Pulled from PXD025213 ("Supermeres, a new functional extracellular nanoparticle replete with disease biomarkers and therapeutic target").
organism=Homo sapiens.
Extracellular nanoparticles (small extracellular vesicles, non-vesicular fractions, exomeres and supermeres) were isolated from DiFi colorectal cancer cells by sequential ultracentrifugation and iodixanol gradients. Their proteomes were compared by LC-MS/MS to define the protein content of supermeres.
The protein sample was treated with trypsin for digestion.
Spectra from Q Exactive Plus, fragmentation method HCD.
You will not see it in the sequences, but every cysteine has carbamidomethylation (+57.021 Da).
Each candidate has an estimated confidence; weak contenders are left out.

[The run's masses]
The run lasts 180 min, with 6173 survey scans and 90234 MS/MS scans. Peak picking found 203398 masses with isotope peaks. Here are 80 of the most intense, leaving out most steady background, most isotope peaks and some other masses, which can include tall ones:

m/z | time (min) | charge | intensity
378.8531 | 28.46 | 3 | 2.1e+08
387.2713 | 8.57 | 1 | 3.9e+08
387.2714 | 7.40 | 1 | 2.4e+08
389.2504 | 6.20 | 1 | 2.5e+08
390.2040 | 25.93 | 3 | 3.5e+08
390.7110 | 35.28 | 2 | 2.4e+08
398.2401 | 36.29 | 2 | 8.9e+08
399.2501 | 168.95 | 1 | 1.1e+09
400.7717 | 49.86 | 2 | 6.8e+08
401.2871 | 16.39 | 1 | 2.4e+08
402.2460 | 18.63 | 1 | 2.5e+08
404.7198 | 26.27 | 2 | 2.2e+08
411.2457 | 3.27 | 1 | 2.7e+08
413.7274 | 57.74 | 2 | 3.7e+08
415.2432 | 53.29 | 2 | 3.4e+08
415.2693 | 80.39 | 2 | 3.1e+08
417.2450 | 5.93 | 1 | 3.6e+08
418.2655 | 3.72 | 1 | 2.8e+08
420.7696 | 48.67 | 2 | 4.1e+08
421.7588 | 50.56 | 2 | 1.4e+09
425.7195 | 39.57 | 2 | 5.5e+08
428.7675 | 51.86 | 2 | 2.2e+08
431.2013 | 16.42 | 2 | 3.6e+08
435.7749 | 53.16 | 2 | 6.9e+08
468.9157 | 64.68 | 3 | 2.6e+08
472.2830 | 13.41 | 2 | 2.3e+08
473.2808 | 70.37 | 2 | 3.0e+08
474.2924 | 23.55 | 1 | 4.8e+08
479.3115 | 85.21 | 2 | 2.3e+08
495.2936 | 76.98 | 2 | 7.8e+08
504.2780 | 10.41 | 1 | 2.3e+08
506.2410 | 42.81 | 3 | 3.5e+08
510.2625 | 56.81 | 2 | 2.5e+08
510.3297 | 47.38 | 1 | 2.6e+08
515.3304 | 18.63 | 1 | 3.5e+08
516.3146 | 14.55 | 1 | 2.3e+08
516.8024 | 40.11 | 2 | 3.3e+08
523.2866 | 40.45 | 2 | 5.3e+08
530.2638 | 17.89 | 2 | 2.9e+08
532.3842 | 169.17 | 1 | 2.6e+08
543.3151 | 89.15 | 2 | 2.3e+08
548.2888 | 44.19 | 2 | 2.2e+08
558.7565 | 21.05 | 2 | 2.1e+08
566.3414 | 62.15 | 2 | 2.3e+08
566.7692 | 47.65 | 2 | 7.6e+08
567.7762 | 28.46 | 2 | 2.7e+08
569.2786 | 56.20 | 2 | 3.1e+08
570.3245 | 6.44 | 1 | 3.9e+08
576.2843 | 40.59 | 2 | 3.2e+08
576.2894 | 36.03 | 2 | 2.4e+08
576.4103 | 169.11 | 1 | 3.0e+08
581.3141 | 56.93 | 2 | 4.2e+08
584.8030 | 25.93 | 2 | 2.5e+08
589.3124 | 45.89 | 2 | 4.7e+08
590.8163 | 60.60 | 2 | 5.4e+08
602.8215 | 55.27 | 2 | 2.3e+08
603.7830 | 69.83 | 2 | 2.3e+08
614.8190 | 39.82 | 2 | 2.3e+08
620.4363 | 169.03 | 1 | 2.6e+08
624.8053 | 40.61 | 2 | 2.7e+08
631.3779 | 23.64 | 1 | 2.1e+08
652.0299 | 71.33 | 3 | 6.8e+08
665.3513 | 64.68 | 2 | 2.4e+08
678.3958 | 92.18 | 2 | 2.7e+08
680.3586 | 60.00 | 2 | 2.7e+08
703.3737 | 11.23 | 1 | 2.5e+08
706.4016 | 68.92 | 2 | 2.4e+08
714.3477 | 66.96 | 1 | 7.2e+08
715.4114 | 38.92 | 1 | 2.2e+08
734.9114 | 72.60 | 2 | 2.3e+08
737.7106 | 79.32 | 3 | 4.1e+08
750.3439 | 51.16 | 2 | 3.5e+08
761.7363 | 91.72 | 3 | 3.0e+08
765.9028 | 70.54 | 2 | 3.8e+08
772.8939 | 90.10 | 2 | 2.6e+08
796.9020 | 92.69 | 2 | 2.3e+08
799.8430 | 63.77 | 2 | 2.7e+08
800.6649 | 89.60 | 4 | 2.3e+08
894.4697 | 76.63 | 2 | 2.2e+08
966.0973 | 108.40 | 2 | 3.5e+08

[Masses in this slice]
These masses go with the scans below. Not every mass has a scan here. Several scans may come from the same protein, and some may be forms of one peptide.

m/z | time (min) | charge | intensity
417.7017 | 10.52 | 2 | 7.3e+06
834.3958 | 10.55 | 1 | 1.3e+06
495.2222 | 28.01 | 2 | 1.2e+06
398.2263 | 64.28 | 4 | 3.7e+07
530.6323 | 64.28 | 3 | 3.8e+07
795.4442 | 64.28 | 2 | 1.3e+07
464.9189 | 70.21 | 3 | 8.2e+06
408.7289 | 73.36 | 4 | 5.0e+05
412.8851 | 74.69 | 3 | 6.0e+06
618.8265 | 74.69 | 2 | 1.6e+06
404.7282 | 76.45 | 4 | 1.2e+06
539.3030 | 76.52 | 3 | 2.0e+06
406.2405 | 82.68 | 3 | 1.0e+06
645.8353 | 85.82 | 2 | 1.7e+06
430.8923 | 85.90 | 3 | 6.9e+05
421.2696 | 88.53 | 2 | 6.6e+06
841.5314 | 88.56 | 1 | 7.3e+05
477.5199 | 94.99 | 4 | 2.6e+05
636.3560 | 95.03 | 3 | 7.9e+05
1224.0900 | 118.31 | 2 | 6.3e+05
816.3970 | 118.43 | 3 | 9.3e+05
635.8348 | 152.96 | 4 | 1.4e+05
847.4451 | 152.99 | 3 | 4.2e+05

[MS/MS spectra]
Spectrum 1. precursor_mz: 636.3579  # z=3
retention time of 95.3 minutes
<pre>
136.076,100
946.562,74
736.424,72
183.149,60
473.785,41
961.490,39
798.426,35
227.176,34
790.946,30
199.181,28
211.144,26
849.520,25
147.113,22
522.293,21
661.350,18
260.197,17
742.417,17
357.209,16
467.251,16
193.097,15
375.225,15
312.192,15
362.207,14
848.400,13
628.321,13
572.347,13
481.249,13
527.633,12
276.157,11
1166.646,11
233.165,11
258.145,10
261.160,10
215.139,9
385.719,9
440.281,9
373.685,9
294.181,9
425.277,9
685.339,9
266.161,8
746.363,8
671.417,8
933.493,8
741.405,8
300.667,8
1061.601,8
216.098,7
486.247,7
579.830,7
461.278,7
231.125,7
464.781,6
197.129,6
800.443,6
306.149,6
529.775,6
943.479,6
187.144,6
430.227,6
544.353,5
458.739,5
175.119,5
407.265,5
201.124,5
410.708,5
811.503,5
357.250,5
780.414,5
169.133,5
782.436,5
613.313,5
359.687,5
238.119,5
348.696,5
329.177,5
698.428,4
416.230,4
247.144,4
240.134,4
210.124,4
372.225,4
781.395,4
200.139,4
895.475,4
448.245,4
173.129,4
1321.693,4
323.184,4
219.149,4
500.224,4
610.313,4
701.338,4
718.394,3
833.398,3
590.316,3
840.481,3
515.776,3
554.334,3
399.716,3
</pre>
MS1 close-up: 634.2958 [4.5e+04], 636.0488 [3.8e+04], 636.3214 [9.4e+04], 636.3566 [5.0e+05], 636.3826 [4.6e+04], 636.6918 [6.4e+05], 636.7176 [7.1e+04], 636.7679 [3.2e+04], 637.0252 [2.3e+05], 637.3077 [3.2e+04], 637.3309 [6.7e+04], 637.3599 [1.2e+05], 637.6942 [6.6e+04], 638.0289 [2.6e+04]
Interpreted peaks: y1 +K = 147.113, y2 +E = 276.157, y3 +V = 375.225, y4 +F = 522.293, y6 +TL = 736.424, y8 +PI = 946.562, y8^2+ = 473.785, y10 +GY = 1166.646, b2 +KH = 266.161, b4 +SQ = 481.249, b5 +F = 628.321, b6 +I = 741.405, b7 +G = 798.426, b7^2+ = 399.716, b8 +Y = 961.490, b9^2+ +P = 529.775, y2-H2O = 258.145, y8-H2O^2+ = 464.781, b5-H2O = 610.313, b5-NH3^2+ = 306.149, b7-H2O = 780.414, b7-NH3 = 781.395, b8-H2O = 943.479, a8 = 933.493, int. PI-CO = 183.149, int. IT-CO = 187.144, int. IT-H2O = 197.129, int. PI = 211.144, int. IT = 215.139, int. SQ = 216.098, int. FV-CO = 219.149, int. FI-CO = 233.165, int. FV = 247.144, int. FI = 261.160, int. PIT-H2O = 294.181, int. PIT = 312.192, int. TLF = 362.207, int. PITL = 425.277, int. TLFV = 461.278, int. HSQF = 500.224, int. PITLF = 572.347, int. PITLFV = 671.417, imm Y = 136.076
Proposed peptides:
1) KHSQFIGYPITLFVEK: 99%

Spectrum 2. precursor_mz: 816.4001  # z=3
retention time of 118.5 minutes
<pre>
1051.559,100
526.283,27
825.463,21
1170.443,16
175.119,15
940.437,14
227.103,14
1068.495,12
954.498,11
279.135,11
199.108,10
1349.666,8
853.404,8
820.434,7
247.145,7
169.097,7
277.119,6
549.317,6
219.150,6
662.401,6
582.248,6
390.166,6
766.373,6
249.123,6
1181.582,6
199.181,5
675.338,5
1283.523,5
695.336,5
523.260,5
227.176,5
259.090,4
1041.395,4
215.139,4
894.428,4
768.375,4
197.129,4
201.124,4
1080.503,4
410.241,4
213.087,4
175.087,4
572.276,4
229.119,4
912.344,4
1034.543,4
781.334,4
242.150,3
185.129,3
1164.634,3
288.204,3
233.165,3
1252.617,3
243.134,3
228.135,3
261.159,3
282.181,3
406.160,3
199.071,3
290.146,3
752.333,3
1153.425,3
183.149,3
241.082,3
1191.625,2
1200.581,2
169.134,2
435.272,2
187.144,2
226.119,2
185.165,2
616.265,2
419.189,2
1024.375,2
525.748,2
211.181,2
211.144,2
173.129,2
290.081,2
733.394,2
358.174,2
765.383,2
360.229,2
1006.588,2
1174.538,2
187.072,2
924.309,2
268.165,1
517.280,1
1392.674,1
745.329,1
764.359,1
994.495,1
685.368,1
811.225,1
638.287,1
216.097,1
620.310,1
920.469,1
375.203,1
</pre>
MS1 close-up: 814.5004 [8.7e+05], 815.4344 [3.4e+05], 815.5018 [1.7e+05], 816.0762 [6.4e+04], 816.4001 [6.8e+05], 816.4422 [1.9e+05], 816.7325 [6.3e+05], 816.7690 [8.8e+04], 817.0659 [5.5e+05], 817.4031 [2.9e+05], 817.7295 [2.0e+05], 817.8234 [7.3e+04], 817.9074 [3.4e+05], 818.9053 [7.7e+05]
Interpreted peaks: y1 +R = 175.119, y2 +I = 288.204, y3 +F = 435.272, y4 +N = 549.317, y5 +L = 662.401, y6 +Y = 825.463, y7 +E = 954.498, y8 +P = 1051.559, y8^2+ = 526.283, y9 +I = 1164.634, y18^2+ = 1174.538, b2 +VF = 247.145, b3 +I = 360.229, b4 +M[Dioxidation] = 523.260, b5 +D = 638.287, b6 +N = 752.333, b8 +CE = 1041.395, b9 +E = 1170.443, b10 +L = 1283.523, y8-NH3 = 1034.543, y8-H2O^2+ = 517.280, b8-NH3 = 1024.375, b9-NH3 = 1153.425, a2 = 219.150, int. IP-CO = 183.149, int. PE-CO = 199.108, int. LI-CO = 199.181, int. IP = 211.144, int. EL-CO = 215.139, int. PE = 227.103, int. LI = 227.176, int. LN = 228.135, int. FI-CO = 233.165, int. EE-H2O = 241.082, int. EL = 243.134, int. EE = 259.090, int. FI = 261.159, int. CE = 290.081, int. LNF = 375.203, int. PEY = 390.166, int. PEYLNF = 764.359
Proposed peptides:
1) VFIM[Dioxidation]DNCEELIPEYLNFIR: 90%

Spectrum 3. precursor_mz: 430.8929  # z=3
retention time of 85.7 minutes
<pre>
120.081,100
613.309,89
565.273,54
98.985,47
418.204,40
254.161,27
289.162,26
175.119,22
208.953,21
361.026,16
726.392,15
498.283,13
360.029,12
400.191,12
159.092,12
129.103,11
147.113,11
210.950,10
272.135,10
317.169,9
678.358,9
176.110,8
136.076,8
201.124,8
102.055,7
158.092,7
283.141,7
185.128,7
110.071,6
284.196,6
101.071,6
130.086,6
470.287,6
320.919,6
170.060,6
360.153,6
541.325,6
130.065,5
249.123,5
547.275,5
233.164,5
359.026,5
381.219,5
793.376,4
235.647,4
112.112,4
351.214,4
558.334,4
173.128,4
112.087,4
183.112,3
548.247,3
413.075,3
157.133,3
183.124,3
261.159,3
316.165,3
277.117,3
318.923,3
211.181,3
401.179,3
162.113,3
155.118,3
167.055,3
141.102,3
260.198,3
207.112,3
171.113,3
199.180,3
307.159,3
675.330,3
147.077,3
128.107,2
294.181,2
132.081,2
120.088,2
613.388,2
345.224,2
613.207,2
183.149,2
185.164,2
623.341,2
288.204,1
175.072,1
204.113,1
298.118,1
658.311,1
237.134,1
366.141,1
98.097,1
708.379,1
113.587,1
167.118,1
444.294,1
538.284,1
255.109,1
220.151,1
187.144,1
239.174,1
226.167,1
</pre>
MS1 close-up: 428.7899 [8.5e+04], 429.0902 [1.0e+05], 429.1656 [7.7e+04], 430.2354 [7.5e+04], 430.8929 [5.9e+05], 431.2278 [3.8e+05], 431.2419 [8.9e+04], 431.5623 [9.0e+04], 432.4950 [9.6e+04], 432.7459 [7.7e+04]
Interpreted peaks: y1 +R = 175.119, y2 +N = 289.162, y3 +E = 418.204, y4 +F = 565.273, y4^2+ = 283.141, y5 +L = 678.358, b1 +[Delta:H(2)C(2)]-R = 183.124, b2 +A = 254.161, b3 +P = 351.214, b3^2+ = 176.110, b4 +F = 498.283, b5 +D = 613.309, b5^2+ = 307.159, b6 +L = 726.392, y1-NH3 = 158.092, y2-NH3 = 272.135, y3-H2O = 400.191, y3-NH3 = 401.179, y4-NH3 = 548.247, b2-NH3 = 237.134, b6-H2O = 708.379, a2 = 226.167, a4 = 470.287, int. LF-CO = 233.164, int. FE-CO = 249.123, int. LF = 261.159, int. FE = 277.117, int. APF = 316.165, int. PFD = 360.153, imm E = 102.055, imm R-NH3 = 112.087, imm F = 120.081
Proposed peptides:
1) [Delta:H(2)C(2)]-RAPFDLFENR: 85%
2) something unlisted: 15%

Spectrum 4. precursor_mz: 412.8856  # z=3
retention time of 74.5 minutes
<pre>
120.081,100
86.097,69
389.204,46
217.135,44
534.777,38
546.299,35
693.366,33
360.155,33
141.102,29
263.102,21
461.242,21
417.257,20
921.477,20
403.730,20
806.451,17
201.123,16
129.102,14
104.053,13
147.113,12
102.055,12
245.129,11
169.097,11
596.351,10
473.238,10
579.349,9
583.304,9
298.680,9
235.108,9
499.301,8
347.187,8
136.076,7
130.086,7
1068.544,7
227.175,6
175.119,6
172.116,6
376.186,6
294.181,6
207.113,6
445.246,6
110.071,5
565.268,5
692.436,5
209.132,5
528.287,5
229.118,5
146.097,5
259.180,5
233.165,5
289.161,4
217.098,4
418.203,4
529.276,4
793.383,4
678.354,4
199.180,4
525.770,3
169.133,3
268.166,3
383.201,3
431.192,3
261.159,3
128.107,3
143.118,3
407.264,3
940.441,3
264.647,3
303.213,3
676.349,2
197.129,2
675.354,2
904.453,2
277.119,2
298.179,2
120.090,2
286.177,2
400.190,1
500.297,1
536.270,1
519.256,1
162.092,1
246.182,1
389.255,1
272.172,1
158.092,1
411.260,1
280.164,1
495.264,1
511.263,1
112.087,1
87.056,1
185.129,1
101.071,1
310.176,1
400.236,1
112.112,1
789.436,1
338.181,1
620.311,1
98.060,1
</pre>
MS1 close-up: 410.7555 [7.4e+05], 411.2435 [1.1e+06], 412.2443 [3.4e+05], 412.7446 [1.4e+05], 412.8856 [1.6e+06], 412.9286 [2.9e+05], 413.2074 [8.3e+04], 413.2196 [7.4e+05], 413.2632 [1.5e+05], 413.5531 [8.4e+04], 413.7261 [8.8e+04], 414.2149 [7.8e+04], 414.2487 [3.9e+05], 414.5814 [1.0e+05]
Interpreted peaks: y1 +K = 147.113, y2 +R = 303.213, y3 +N = 417.257, y3^2+ = 209.132, y4 +E = 546.299, y5 +F = 693.366, y5^2+ = 347.187, y6 +L = 806.451, y6^2+ = 403.730, y7 +D = 921.477, y7^2+ = 461.242, y8 +F = 1068.544, y8^2+ = 534.777, y9^2+ +P = 583.304, y9^3+ = 389.204, b2 +AP = 169.097, b4 +FD = 431.192, y1-H2O = 129.102, y1-NH3 = 130.086, y4-H2O = 528.287, y4-NH3 = 529.276, y4-H2O^2+ = 264.647, y5-H2O = 675.354, y5-H2O^2+ = 338.181, y7-NH3 = 904.453, y8-H2O^2+ = 525.770, a2 = 141.102, int. DL-CO = 201.123, int. PF-CO = 217.135, int. DL = 229.118, int. LF-CO = 233.165, int. FD-CO = 235.108, int. PF = 245.129, int. LF = 261.159, int. FD = 263.102, int. FE = 277.119, int. PFD = 360.155, int. FDL = 376.186, int. ENR = 400.190, int. PFDL = 473.238, int. PFDLF = 620.311, imm L/I = 86.097, imm N = 87.056, imm E = 102.055, imm R-NH3 = 112.087, imm F = 120.081
Proposed peptides:
1) APFDLFENRK: 99%

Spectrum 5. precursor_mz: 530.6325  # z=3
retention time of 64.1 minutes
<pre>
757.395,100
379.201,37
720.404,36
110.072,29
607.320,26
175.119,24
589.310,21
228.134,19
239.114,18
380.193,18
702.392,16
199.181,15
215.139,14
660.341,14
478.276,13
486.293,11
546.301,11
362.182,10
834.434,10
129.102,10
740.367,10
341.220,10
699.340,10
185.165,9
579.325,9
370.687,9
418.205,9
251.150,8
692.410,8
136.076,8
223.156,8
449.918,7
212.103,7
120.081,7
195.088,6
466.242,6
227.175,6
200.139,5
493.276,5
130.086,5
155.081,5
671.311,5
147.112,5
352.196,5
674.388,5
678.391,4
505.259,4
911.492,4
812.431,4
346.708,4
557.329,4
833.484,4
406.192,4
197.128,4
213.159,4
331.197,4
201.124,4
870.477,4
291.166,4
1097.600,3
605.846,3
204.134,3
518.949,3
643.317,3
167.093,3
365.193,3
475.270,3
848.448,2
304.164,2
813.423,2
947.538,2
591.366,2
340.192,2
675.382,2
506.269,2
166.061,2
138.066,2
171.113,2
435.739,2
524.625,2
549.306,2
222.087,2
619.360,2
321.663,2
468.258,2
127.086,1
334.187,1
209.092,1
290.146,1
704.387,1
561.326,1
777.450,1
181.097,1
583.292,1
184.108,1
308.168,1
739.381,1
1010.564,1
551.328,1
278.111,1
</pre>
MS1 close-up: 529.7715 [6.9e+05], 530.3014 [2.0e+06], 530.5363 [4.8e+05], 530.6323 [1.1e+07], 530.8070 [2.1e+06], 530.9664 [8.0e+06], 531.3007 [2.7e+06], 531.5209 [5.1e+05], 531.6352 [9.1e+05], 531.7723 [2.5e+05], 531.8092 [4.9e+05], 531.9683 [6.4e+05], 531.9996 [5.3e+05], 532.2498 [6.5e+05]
Interpreted peaks: y1 +R = 175.119, y2 +D = 290.146, y3 +Q = 418.205, y4 +K = 546.301, y5 +N = 660.341, y6 +P = 757.395, y6^2+ = 379.201, y7 +I = 870.477, y7^2+ = 435.739, y9 +NL = 1097.600, y9^2+ = 549.306, y10^2+ +I = 605.846, y11^3+ +H = 449.918, b3 +ELH = 380.193, b4 +I = 493.276, b5 +N = 607.320, b5^2+ = 304.164, b6 +L = 720.404, b7 +I = 833.484, y5-NH3 = 643.317, y6-H2O = 739.381, y6-NH3 = 740.367, y6-NH3^2+ = 370.687, b3-H2O = 362.182, b4-H2O = 475.270, b5-H2O = 589.310, b6-H2O = 702.392, a2 = 215.139, a3 = 352.196, a5 = 579.325, a6 = 692.410, p-H2O^3+ = 524.625, int. PN-CO = 184.108, int. LI-CO = 199.181, int. IN-CO = 200.139, int. PN = 212.103, int. LH-CO = 223.156, int. LI = 227.175, int. IN = 228.134, int. LH = 251.150, int. INL = 341.220, int. HIN = 365.193, int. PNKQ = 468.258, int. LHIN = 478.276, imm H = 110.072
Proposed peptides:
1) ELHINLIPNKQDR: 99%

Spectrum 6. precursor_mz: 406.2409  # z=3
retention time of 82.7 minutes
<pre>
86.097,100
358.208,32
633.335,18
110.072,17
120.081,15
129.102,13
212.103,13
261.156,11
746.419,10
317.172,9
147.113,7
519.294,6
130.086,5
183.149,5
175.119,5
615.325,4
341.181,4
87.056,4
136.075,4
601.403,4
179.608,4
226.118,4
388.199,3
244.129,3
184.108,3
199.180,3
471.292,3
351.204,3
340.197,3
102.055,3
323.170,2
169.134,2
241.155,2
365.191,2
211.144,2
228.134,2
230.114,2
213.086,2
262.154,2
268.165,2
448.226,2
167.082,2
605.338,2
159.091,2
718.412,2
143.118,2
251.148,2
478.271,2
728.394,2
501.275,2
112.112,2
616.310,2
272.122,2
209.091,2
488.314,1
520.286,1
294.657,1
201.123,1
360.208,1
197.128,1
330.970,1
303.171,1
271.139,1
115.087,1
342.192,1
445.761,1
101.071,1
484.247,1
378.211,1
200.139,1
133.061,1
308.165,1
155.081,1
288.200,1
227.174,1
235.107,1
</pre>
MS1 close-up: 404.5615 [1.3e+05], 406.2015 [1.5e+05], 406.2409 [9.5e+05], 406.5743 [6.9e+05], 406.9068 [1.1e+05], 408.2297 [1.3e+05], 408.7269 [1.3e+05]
Interpreted peaks: y1 +K = 147.113, y2 +N = 261.156, y3 +P = 358.208, y3^2+ = 179.608, y4 +I = 471.292, b4 = 519.294, b5 +N = 633.335, b5^2+ = 317.172, b6 +L = 746.419, y1-H2O = 129.102, y1-NH3 = 130.086, y2-NH3 = 244.129, y3-H2O = 340.197, y3-NH3 = 341.181, b3-H2O = 388.199, b4-H2O^2+ = 251.148, b5-H2O = 615.325, b5-NH3 = 616.310, b5-H2O^2+ = 308.165, a2 = 241.155, a3 = 378.211, a5 = 605.338, int. IP-CO = 183.149, int. PN-CO = 184.108, int. LI-CO = 199.180, int. IN-CO = 200.139, int. IP = 211.144, int. PN = 212.103, int. LI = 227.174, int. IN = 228.134, int. HIN = 365.191, imm L/I = 86.097, imm N = 87.056, imm E = 102.055, imm H = 110.072
Proposed peptides:
1) [Delta:H(2)C(2)]-ELHINLIPNK: 85%
2) something unlisted: 15%

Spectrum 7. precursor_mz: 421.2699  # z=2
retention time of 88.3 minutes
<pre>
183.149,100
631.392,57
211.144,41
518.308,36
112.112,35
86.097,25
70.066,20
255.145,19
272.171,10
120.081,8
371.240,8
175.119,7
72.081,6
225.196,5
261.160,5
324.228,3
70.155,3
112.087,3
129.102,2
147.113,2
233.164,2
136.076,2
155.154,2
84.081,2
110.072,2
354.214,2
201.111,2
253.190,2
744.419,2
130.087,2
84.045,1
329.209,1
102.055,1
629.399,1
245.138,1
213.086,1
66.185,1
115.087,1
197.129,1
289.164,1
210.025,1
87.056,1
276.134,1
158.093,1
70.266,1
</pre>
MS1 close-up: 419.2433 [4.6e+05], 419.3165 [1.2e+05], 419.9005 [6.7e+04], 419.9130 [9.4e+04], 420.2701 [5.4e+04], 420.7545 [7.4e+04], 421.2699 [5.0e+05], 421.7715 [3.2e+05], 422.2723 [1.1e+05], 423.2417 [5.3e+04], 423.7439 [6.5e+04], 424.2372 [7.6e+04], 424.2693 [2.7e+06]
Interpreted peaks: y1 +R = 175.119, y2 +P = 272.171, y3 +V = 371.240, y4 +F = 518.308, y5 +L = 631.392, b2 +[Delta:H(2)C(2)]-AL = 211.144, b3 +L = 324.228, y1-NH3 = 158.093, y2-NH3 = 255.145, y3-NH3 = 354.214, a2 = 183.149, int. VP = 197.129, int. LF-CO = 233.164, int. LF = 261.160, imm P = 70.066, imm V = 72.081, imm L/I = 86.097, imm R-NH3 = 112.087, imm F = 120.081
Proposed peptides:
1) [Delta:H(2)C(2)]-ALLFVPR: 85%
2) something unlisted: 15%

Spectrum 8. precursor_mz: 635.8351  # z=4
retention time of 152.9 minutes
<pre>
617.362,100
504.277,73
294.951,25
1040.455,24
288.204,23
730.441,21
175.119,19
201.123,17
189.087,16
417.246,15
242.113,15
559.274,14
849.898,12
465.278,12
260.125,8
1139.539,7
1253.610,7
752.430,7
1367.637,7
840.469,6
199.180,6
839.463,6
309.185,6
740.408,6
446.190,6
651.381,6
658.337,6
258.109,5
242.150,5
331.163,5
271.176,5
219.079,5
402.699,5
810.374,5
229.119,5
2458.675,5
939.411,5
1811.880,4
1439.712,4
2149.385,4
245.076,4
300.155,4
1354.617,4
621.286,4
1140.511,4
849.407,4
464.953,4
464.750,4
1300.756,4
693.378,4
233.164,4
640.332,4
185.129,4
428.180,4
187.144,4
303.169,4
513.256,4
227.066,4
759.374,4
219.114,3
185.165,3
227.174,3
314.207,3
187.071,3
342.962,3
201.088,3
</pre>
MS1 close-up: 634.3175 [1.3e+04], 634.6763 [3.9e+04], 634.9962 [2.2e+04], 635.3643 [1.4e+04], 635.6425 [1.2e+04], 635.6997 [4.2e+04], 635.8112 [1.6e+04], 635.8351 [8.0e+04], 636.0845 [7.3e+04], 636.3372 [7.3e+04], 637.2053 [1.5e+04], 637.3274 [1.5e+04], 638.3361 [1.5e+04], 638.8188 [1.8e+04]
Interpreted peaks: y1 +R = 175.119, y2 +L = 288.204, y3 +E = 417.246, y4 +S = 504.277, y5 +I = 617.362, y5^2+ = 309.185, y6 +I = 730.441, b2 +TS = 189.087, b3 +A = 260.125, b4 +A = 331.163, b5 +D = 446.190, b6 +L = 559.274, b7 +V = 658.337, b12^2+ = 621.286, b16^2+ = 849.407, y2-NH3 = 271.176, b3-H2O = 242.113, b5-H2O = 428.180, b7-H2O = 640.332, a4 = 303.169, int. AD = 187.071, int. LI-CO = 199.180, int. VT = 201.123, int. ED-H2O = 227.066, int. LI = 227.174, int. DL = 229.119, int. ED = 245.076, int. AAD = 258.109, int. ADL = 300.155, int. LVT = 314.207
Proposed peptides:
1) TSAADLVTETDHLVEDLIISELR: 99%

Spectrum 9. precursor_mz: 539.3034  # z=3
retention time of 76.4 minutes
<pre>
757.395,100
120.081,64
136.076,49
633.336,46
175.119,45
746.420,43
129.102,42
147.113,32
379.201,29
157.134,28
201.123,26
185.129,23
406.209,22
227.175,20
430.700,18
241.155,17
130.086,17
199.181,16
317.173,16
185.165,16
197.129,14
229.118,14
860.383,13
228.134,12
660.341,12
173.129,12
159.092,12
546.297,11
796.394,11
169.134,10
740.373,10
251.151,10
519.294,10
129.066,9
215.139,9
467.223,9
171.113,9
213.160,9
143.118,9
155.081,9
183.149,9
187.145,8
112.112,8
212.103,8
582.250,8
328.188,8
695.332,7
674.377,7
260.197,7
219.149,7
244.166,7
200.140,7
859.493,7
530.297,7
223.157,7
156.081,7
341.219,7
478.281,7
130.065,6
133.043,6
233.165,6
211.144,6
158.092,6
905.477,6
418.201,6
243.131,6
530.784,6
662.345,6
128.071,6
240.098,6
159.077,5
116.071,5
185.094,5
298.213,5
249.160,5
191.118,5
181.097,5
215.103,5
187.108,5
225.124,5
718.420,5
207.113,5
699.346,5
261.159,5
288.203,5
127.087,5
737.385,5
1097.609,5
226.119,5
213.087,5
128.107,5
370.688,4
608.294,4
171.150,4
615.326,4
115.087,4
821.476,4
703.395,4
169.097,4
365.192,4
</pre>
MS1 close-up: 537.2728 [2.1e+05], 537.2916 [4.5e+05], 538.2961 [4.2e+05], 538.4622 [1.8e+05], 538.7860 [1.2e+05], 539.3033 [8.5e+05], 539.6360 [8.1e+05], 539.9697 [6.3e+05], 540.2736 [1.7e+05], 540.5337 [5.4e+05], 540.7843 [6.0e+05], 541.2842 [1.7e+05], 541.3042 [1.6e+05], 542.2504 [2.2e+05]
Against scan 5, the neutral mass is about 26.01 Da heavier. The peaks in common include that scan's y1, y3, y4, y5, y6, y6^2+ and y9. Shifted by that mass, divided by the ion's charge: that scan's b3 to 406.209, b4 to 519.294, b5 to 633.336, b5^2+ to 317.173, b6 to 746.420.
Interpreted peaks: y1 +R = 175.119, y3 +QD = 418.201, y4 +K = 546.297, y5 +N = 660.341, y6 +P = 757.395, y6^2+ = 379.201, y9 +NLI = 1097.609, y11^2+ +HI = 674.377, b3 +[Delta:H(2)C(2)]-ELH = 406.209, b4 +I = 519.294, b5 +N = 633.336, b5^2+ = 317.173, b6 +L = 746.420, y1-NH3 = 158.092, y6-NH3 = 740.373, y6-NH3^2+ = 370.688, b5-H2O = 615.326, a1 = 128.071, a2 = 241.155, a6 = 718.420, int. INL = 341.219, int. HIN = 365.192, int. LHIN = 478.281
Proposed peptides:
1) [Delta:H(2)C(2)]-ELHINLIPNKQDR: 85%
2) something unlisted: 15%

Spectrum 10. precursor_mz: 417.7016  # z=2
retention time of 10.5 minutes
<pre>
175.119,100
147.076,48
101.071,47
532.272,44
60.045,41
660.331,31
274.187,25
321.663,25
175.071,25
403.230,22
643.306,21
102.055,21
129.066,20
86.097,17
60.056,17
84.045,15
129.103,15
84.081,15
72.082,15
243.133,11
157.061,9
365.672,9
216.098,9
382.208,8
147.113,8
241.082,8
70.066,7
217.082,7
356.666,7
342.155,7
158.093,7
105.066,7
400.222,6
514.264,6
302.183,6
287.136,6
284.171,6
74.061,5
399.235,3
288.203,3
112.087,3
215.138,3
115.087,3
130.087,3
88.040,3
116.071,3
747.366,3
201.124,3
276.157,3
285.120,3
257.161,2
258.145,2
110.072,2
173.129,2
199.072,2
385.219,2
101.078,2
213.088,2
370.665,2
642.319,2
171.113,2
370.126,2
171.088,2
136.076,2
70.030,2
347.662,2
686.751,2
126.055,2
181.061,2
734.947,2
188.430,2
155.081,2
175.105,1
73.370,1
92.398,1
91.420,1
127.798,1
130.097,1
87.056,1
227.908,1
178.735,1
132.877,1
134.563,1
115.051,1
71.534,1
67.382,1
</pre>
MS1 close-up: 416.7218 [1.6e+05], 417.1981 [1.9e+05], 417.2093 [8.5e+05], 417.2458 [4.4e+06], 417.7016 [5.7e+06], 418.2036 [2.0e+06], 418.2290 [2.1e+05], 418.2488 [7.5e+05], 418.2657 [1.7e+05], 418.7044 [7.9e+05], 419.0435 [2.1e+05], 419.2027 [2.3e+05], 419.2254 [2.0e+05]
Interpreted peaks: y1 +R = 175.119, y2 +V = 274.187, y3 +E = 403.230, y4 +E = 532.272, y5 +Q = 660.331, y6 +S = 747.366, b2 +SS = 175.071, y1-NH3 = 158.093, y2-NH3 = 257.161, y3-H2O = 385.219, y4-H2O = 514.264, y5-H2O = 642.319, y5-NH3 = 643.306, y5-H2O^2+ = 321.663, y6-NH3^2+ = 365.672, b2-H2O = 157.061, b3-H2O = 285.120, a1 = 60.045, a2 = 147.076, int. SQ = 216.098, imm V = 72.082, imm E-H2O = 84.045, imm Q = 101.071, imm E = 102.055, imm R-NH3 = 112.087
Proposed peptides:
1) SSQEEVR: 99%

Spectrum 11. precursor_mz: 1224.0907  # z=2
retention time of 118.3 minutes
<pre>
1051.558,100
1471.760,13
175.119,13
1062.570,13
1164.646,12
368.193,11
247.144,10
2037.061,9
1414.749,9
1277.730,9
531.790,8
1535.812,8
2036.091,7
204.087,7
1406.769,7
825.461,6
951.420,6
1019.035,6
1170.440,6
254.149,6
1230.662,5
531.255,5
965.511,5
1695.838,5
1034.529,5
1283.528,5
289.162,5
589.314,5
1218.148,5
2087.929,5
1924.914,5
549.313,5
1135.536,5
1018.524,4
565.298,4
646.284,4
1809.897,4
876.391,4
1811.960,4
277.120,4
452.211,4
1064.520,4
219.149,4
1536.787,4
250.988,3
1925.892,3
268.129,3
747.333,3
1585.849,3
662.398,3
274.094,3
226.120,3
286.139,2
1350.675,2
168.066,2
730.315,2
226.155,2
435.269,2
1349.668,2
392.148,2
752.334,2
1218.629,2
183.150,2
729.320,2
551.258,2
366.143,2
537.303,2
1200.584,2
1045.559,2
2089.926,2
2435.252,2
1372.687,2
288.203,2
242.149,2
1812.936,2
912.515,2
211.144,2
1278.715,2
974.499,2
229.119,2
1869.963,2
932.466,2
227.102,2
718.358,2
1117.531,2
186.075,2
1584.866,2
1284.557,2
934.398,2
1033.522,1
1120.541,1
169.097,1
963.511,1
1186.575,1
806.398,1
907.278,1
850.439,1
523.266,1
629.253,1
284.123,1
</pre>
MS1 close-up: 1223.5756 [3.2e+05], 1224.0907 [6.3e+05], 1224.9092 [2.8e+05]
The same neutral mass as scan 2, at another charge and at about the same time. Shared peaks include scan 2's y1, y2, y3, y4, y5, y6, y8 and y9.
Interpreted peaks: y1 +R = 175.119, y2 +I = 288.203, y3 +F = 435.269, y4 +N = 549.313, y5 +L = 662.398, y6 +Y = 825.461, y8 +PE = 1051.558, y9 +I = 1164.646, y10 +L = 1277.730, y11 +E = 1406.769, y12 +E = 1535.812, y13 +C = 1695.838, y14 +N = 1809.897, y15 +D = 1924.914, y16 +M[Dioxidation] = 2087.929, b2 +VF = 247.144, b6 = 752.334, b9 +CEE = 1170.440, b10 +L = 1283.528, y8-NH3 = 1034.529, a2 = 219.149, int. IP-CO = 183.150, int. IP = 211.144, int. PE = 227.102, int. IM[Dioxidation] = 277.120, int. IM[Dioxidation]D = 392.148
Proposed peptides:
1) VFIM[Dioxidation]DNCEELIPEYLNFIR: 90%

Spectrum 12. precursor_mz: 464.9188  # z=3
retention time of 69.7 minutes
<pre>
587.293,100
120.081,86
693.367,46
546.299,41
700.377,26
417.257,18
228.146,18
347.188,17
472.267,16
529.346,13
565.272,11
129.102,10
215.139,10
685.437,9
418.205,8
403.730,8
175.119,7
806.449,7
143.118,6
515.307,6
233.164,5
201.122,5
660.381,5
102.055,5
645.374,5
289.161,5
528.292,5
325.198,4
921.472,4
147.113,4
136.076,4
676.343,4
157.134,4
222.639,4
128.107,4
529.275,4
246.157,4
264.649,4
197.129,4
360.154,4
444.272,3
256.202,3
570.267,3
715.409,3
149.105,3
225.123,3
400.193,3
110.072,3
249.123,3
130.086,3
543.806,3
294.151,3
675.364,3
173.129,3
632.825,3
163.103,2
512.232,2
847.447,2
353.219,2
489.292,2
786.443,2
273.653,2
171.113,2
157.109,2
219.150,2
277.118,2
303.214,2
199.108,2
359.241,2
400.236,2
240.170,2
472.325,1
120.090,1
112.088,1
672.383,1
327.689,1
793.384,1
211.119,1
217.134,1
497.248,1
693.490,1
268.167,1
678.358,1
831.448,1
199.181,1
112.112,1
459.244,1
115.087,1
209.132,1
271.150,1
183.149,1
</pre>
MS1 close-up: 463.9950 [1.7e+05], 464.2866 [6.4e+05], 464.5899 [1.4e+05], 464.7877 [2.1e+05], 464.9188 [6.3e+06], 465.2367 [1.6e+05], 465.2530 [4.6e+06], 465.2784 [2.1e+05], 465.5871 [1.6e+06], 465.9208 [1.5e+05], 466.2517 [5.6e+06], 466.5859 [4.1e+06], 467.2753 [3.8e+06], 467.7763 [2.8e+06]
Relative to scan 4, this peptide measures about 156.10 Da heavier. Recurring here: scan 4's y3, y3^2+, y4, y5, y5^2+, y6, y6^2+ and y7. Shifted by that mass: scan 4's b2 to 325.198 (b3 here), b4 to 587.293 (b5 here).
Interpreted peaks: y1 +K = 147.113, y2 +R = 303.214, y3 +N = 417.257, y3^2+ = 209.132, y4 +E = 546.299, y4^2+ = 273.653, y5 +F = 693.367, y5^2+ = 347.188, y6 +L = 806.449, y6^2+ = 403.730, y7 +D = 921.472, b2 +RA = 228.146, b3 +P = 325.198, b3^2+ = 163.103, b4 +F = 472.267, b5 +D = 587.293, b5^2+ = 294.151, b6 +L = 700.377, b7 +F = 847.447, y1-H2O = 129.102, y1-NH3 = 130.086, y4-H2O = 528.292, y4-NH3 = 529.275, y4-H2O^2+ = 264.649, y5-H2O = 675.364, y5-NH3 = 676.343, b2-NH3 = 211.119, b5-NH3 = 570.267, a4 = 444.272, a6 = 672.383, p-NH3^3+ = 459.244, int. FE-CO = 249.123, int. NR = 271.150, int. FE = 277.118, int. PFD = 360.154, int. ENR = 400.193, imm E = 102.055, imm R-NH3 = 112.088, imm F = 120.081
Proposed peptides:
1) RAPFDLFENRK: 99%

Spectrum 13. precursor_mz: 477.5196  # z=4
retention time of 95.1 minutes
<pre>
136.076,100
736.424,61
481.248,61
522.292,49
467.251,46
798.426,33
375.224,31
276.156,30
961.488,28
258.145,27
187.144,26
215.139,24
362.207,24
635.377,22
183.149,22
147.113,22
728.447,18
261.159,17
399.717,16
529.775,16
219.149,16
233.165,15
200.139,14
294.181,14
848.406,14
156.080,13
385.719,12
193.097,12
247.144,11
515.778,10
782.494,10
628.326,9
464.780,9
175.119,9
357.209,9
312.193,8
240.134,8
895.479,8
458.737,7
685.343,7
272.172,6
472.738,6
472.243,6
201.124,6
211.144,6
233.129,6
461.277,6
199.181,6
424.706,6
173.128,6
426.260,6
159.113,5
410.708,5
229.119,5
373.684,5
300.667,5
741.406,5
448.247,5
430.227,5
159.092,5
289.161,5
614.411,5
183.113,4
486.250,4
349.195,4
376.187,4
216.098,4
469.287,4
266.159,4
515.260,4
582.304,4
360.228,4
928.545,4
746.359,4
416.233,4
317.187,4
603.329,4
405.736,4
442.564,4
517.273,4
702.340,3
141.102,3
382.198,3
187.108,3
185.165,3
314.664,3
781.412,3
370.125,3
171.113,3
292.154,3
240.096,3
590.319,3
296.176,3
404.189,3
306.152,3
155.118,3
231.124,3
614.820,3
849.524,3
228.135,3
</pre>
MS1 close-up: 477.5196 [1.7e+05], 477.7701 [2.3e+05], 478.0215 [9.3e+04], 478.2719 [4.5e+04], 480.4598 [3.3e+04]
The same neutral mass as scan 1, at another charge and at about the same time. Recurring here: that scan's b7^2+, b8, b9^2+, y1, y2, y3, y4 and y6.
Interpreted peaks: y1 +K = 147.113, y2 +E = 276.156, y3 +V = 375.224, y4 +F = 522.292, y5 +L = 635.377, y6 +T = 736.424, b2 +KH = 266.159, b4 +SQ = 481.248, b5 +F = 628.326, b5^2+ = 314.664, b6 +I = 741.406, b7 +G = 798.426, b7^2+ = 399.717, b8 +Y = 961.488, b9^2+ +P = 529.775, y2-H2O = 258.145, y8-H2O = 928.545, y8-H2O^2+ = 464.780, b5-NH3^2+ = 306.152, b8-H2O^2+ = 472.243, b8-NH3^2+ = 472.738, int. IG = 171.113, int. PI-CO = 183.149, int. IT-CO = 187.144, int. VE-CO = 201.124, int. PI = 211.144, int. IT = 215.139, int. SQ = 216.098, int. FV-CO = 219.149, int. VE = 229.119, int. FI-CO = 233.165, int. FV = 247.144, int. FI = 261.159, int. PIT-H2O = 294.181, int. PIT = 312.193, int. LFV = 360.228, int. TLF = 362.207, int. FVE = 376.187, int. TLFV = 461.277, imm Y = 136.076
Proposed peptides:
1) KHSQFIGYPITLFVEK: 99%

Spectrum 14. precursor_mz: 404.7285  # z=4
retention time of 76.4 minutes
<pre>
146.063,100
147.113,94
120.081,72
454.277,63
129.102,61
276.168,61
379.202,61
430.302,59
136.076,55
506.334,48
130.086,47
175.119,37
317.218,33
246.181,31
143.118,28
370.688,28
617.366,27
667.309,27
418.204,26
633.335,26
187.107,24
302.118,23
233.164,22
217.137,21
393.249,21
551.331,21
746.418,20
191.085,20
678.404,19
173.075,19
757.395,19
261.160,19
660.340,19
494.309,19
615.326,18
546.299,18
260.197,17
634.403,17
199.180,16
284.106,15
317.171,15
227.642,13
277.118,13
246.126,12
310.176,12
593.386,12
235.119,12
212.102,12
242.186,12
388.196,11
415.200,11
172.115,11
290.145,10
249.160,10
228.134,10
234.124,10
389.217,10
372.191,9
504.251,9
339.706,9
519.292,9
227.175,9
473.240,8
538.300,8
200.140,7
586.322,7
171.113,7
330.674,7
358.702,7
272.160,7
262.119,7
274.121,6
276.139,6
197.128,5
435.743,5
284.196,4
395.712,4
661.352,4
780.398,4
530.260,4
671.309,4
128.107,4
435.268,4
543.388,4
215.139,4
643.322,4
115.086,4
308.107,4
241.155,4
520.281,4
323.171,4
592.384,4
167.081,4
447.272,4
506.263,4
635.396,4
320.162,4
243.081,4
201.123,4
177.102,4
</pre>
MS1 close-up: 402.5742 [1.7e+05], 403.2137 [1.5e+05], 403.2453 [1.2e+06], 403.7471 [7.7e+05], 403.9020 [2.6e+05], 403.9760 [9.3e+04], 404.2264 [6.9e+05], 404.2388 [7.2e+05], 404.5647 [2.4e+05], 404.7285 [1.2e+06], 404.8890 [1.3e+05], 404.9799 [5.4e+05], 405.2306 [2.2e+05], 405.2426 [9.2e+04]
The same neutral mass as scan 9, in a different charge state and at about the same time. Recurring here: scan 9's b5^2+, b6, y1, y3, y4, y5, y6 and y6^2+.
Interpreted peaks: y1 +R = 175.119, y2 +D = 290.145, y3 +Q = 418.204, y4 +K = 546.299, y5 +N = 660.340, y5^2+ = 330.674, y6 +P = 757.395, y6^2+ = 379.202, y7^2+ +I = 435.743, b4 = 519.292, b5 +N = 633.335, b5^2+ = 317.171, b6 +L = 746.418, y6-NH3^2+ = 370.688, b3-H2O = 388.196, b5-H2O = 615.326, a2 = 241.155
Proposed peptides:
1) [Delta:H(2)C(2)]-ELHINLIPNKQDR: 80%
2) something unlisted: 20%

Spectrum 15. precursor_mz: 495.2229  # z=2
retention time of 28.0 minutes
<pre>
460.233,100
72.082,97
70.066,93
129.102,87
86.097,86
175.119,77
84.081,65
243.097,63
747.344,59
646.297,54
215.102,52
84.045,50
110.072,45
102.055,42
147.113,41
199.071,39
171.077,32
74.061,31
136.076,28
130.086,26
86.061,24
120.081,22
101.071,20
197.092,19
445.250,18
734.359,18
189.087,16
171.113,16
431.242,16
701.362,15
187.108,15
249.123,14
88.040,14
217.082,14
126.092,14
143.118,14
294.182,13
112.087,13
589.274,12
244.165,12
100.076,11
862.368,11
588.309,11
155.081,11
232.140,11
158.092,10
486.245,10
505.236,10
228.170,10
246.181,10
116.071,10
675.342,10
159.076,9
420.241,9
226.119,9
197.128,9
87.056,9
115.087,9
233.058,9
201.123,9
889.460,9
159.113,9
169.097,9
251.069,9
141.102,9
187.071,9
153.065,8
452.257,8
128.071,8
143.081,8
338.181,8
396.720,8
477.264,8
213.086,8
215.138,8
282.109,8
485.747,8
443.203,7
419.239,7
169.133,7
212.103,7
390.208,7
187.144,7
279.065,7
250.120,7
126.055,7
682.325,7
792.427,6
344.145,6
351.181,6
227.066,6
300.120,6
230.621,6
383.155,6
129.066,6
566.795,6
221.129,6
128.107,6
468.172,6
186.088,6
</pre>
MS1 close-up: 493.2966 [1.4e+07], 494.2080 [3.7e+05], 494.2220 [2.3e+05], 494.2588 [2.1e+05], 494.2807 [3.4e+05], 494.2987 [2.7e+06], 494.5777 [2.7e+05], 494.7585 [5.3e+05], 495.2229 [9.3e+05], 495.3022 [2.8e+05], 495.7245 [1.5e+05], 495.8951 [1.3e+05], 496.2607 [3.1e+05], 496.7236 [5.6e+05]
Interpreted peaks: y1 +R = 175.119, y2 +G = 232.140, y4 +PM = 460.233, y4^2+ = 230.621, y5 +E = 589.274, y6 +G = 646.297, y7 +T = 747.344, y8 +D = 862.368, b1 +[Delta:H(2)C(2)]-T = 128.071, b2 +D = 243.097, b3 +T = 344.145, y1-NH3 = 158.092, y4-NH3 = 443.203, b4-H2O = 383.155, a1 = 100.076, a2 = 215.102, imm P = 70.066, imm T = 74.061, imm E-H2O = 84.045, imm D = 88.040, imm E = 102.055, imm R-NH3 = 112.087
Proposed peptides:
1) [Delta:H(2)C(2)]-TDTGEPMGR: 85%
2) something unlisted: 15%

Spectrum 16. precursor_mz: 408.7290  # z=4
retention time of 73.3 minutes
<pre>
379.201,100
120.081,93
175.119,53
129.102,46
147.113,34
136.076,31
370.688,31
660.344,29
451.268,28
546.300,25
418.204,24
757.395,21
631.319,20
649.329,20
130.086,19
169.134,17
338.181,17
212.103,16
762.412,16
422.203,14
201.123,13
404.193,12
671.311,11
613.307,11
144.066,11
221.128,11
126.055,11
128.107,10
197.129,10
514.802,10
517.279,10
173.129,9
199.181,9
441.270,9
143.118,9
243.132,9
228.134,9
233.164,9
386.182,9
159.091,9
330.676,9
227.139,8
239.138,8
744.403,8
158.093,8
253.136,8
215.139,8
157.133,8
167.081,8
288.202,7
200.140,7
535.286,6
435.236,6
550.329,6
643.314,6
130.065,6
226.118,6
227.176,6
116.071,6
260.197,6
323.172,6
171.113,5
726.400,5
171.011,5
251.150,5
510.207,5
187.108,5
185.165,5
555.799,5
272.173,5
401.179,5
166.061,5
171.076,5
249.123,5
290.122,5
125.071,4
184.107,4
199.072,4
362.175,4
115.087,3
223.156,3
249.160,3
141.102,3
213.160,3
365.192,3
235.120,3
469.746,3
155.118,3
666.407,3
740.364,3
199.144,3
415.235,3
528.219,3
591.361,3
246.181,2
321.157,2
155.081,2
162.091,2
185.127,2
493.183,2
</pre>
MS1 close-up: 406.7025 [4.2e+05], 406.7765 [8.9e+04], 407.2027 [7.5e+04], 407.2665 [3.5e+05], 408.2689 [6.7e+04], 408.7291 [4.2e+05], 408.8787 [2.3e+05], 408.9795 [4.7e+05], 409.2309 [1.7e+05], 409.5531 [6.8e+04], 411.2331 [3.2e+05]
Relative to scan 5, this peptide measures about 42.01 Da heavier. Shared peaks include scan 5's y1, y3, y4, y5, y6 and y6^2+. Moved by the same mass: that scan's b3 to 422.203, b4 to 535.286, b5 to 649.329, b6 to 762.412.
Interpreted peaks: y1 +R = 175.119, y3 +QD = 418.204, y4 +K = 546.300, y5 +N = 660.344, y5^2+ = 330.676, y6 +P = 757.395, y6^2+ = 379.201, y6^3+ = 253.136, b3 +[Acetyl]-ELH = 422.203, b4 +I = 535.286, b5 +N = 649.329, b6 +L = 762.412, y1-NH3 = 158.093, y3-NH3 = 401.179, y5-NH3 = 643.314, y6-NH3 = 740.364, y6-NH3^2+ = 370.688, b3-H2O = 404.193, b4-H2O = 517.279, b5-H2O = 631.319, b6-H2O = 744.403, a1 = 144.066, int. HIN = 365.192
Proposed peptides:
1) [Acetyl]-ELHINLIPNKQDR: 80%
2) something unlisted: 20%

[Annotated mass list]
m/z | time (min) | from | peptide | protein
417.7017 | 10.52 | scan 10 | SSQEEVR | HNRNPF
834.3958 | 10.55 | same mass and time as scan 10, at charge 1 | SSQEEVR | HNRNPF
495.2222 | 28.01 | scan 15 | [Delta:H(2)C(2)]-TDTGEPMGR | HSP90AA1
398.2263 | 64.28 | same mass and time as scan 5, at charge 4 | ELHINLIPNKQDR | HSP90AA1
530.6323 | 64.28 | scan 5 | ELHINLIPNKQDR | HSP90AA1
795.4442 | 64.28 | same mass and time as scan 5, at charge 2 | ELHINLIPNKQDR | HSP90AA1
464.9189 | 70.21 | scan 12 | RAPFDLFENRK | HSP90AA1
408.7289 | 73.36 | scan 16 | [Acetyl]-ELHINLIPNKQDR (uncertain) | HSP90AA1, if the peptide is right
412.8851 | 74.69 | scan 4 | APFDLFENRK | HSP90AA1
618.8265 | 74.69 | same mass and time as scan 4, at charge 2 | APFDLFENRK | HSP90AA1
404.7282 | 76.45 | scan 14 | [Delta:H(2)C(2)]-ELHINLIPNKQDR (uncertain) | HSP90AA1, if the peptide is right
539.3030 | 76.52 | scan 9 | [Delta:H(2)C(2)]-ELHINLIPNKQDR | HSP90AA1
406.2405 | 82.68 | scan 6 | [Delta:H(2)C(2)]-ELHINLIPNK | HSP90AA1 (or a close relative)
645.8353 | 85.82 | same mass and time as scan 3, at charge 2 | [Delta:H(2)C(2)]-RAPFDLFENR | HSP90AA1
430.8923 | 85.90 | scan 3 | [Delta:H(2)C(2)]-RAPFDLFENR | HSP90AA1
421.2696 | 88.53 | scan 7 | [Delta:H(2)C(2)]-ALLFVPR | HSP90AA1 (or a close relative)
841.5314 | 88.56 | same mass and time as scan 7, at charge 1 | [Delta:H(2)C(2)]-ALLFVPR | HSP90AA1 (or a close relative)
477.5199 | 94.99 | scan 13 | KHSQFIGYPITLFVEK | HSP90AA1 (or a close relative)
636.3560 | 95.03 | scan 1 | KHSQFIGYPITLFVEK | HSP90AA1 (or a close relative)
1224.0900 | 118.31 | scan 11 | VFIM[Dioxidation]DNCEELIPEYLNFIR | HSP90AA1
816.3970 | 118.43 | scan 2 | VFIM[Dioxidation]DNCEELIPEYLNFIR | HSP90AA1
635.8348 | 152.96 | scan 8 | TSAADLVTETDHLVEDLIISELR | IMPA2
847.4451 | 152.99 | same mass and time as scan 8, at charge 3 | TSAADLVTETDHLVEDLIISELR | IMPA2

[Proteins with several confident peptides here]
- Scans 1, 2, 3, 4, 5, 6, 7, 9, 11, 12, 13 and 15: 9 peptides of Heat shock protein HSP 90-alpha (HSP90AA1, P07900). These scans cover residues 75-87, 174-182, 209-224, 339-356 and 368-386 of its 732 residues. 3 of the peptides could also come from a close relative. Scans 14 and 16 may belong here too.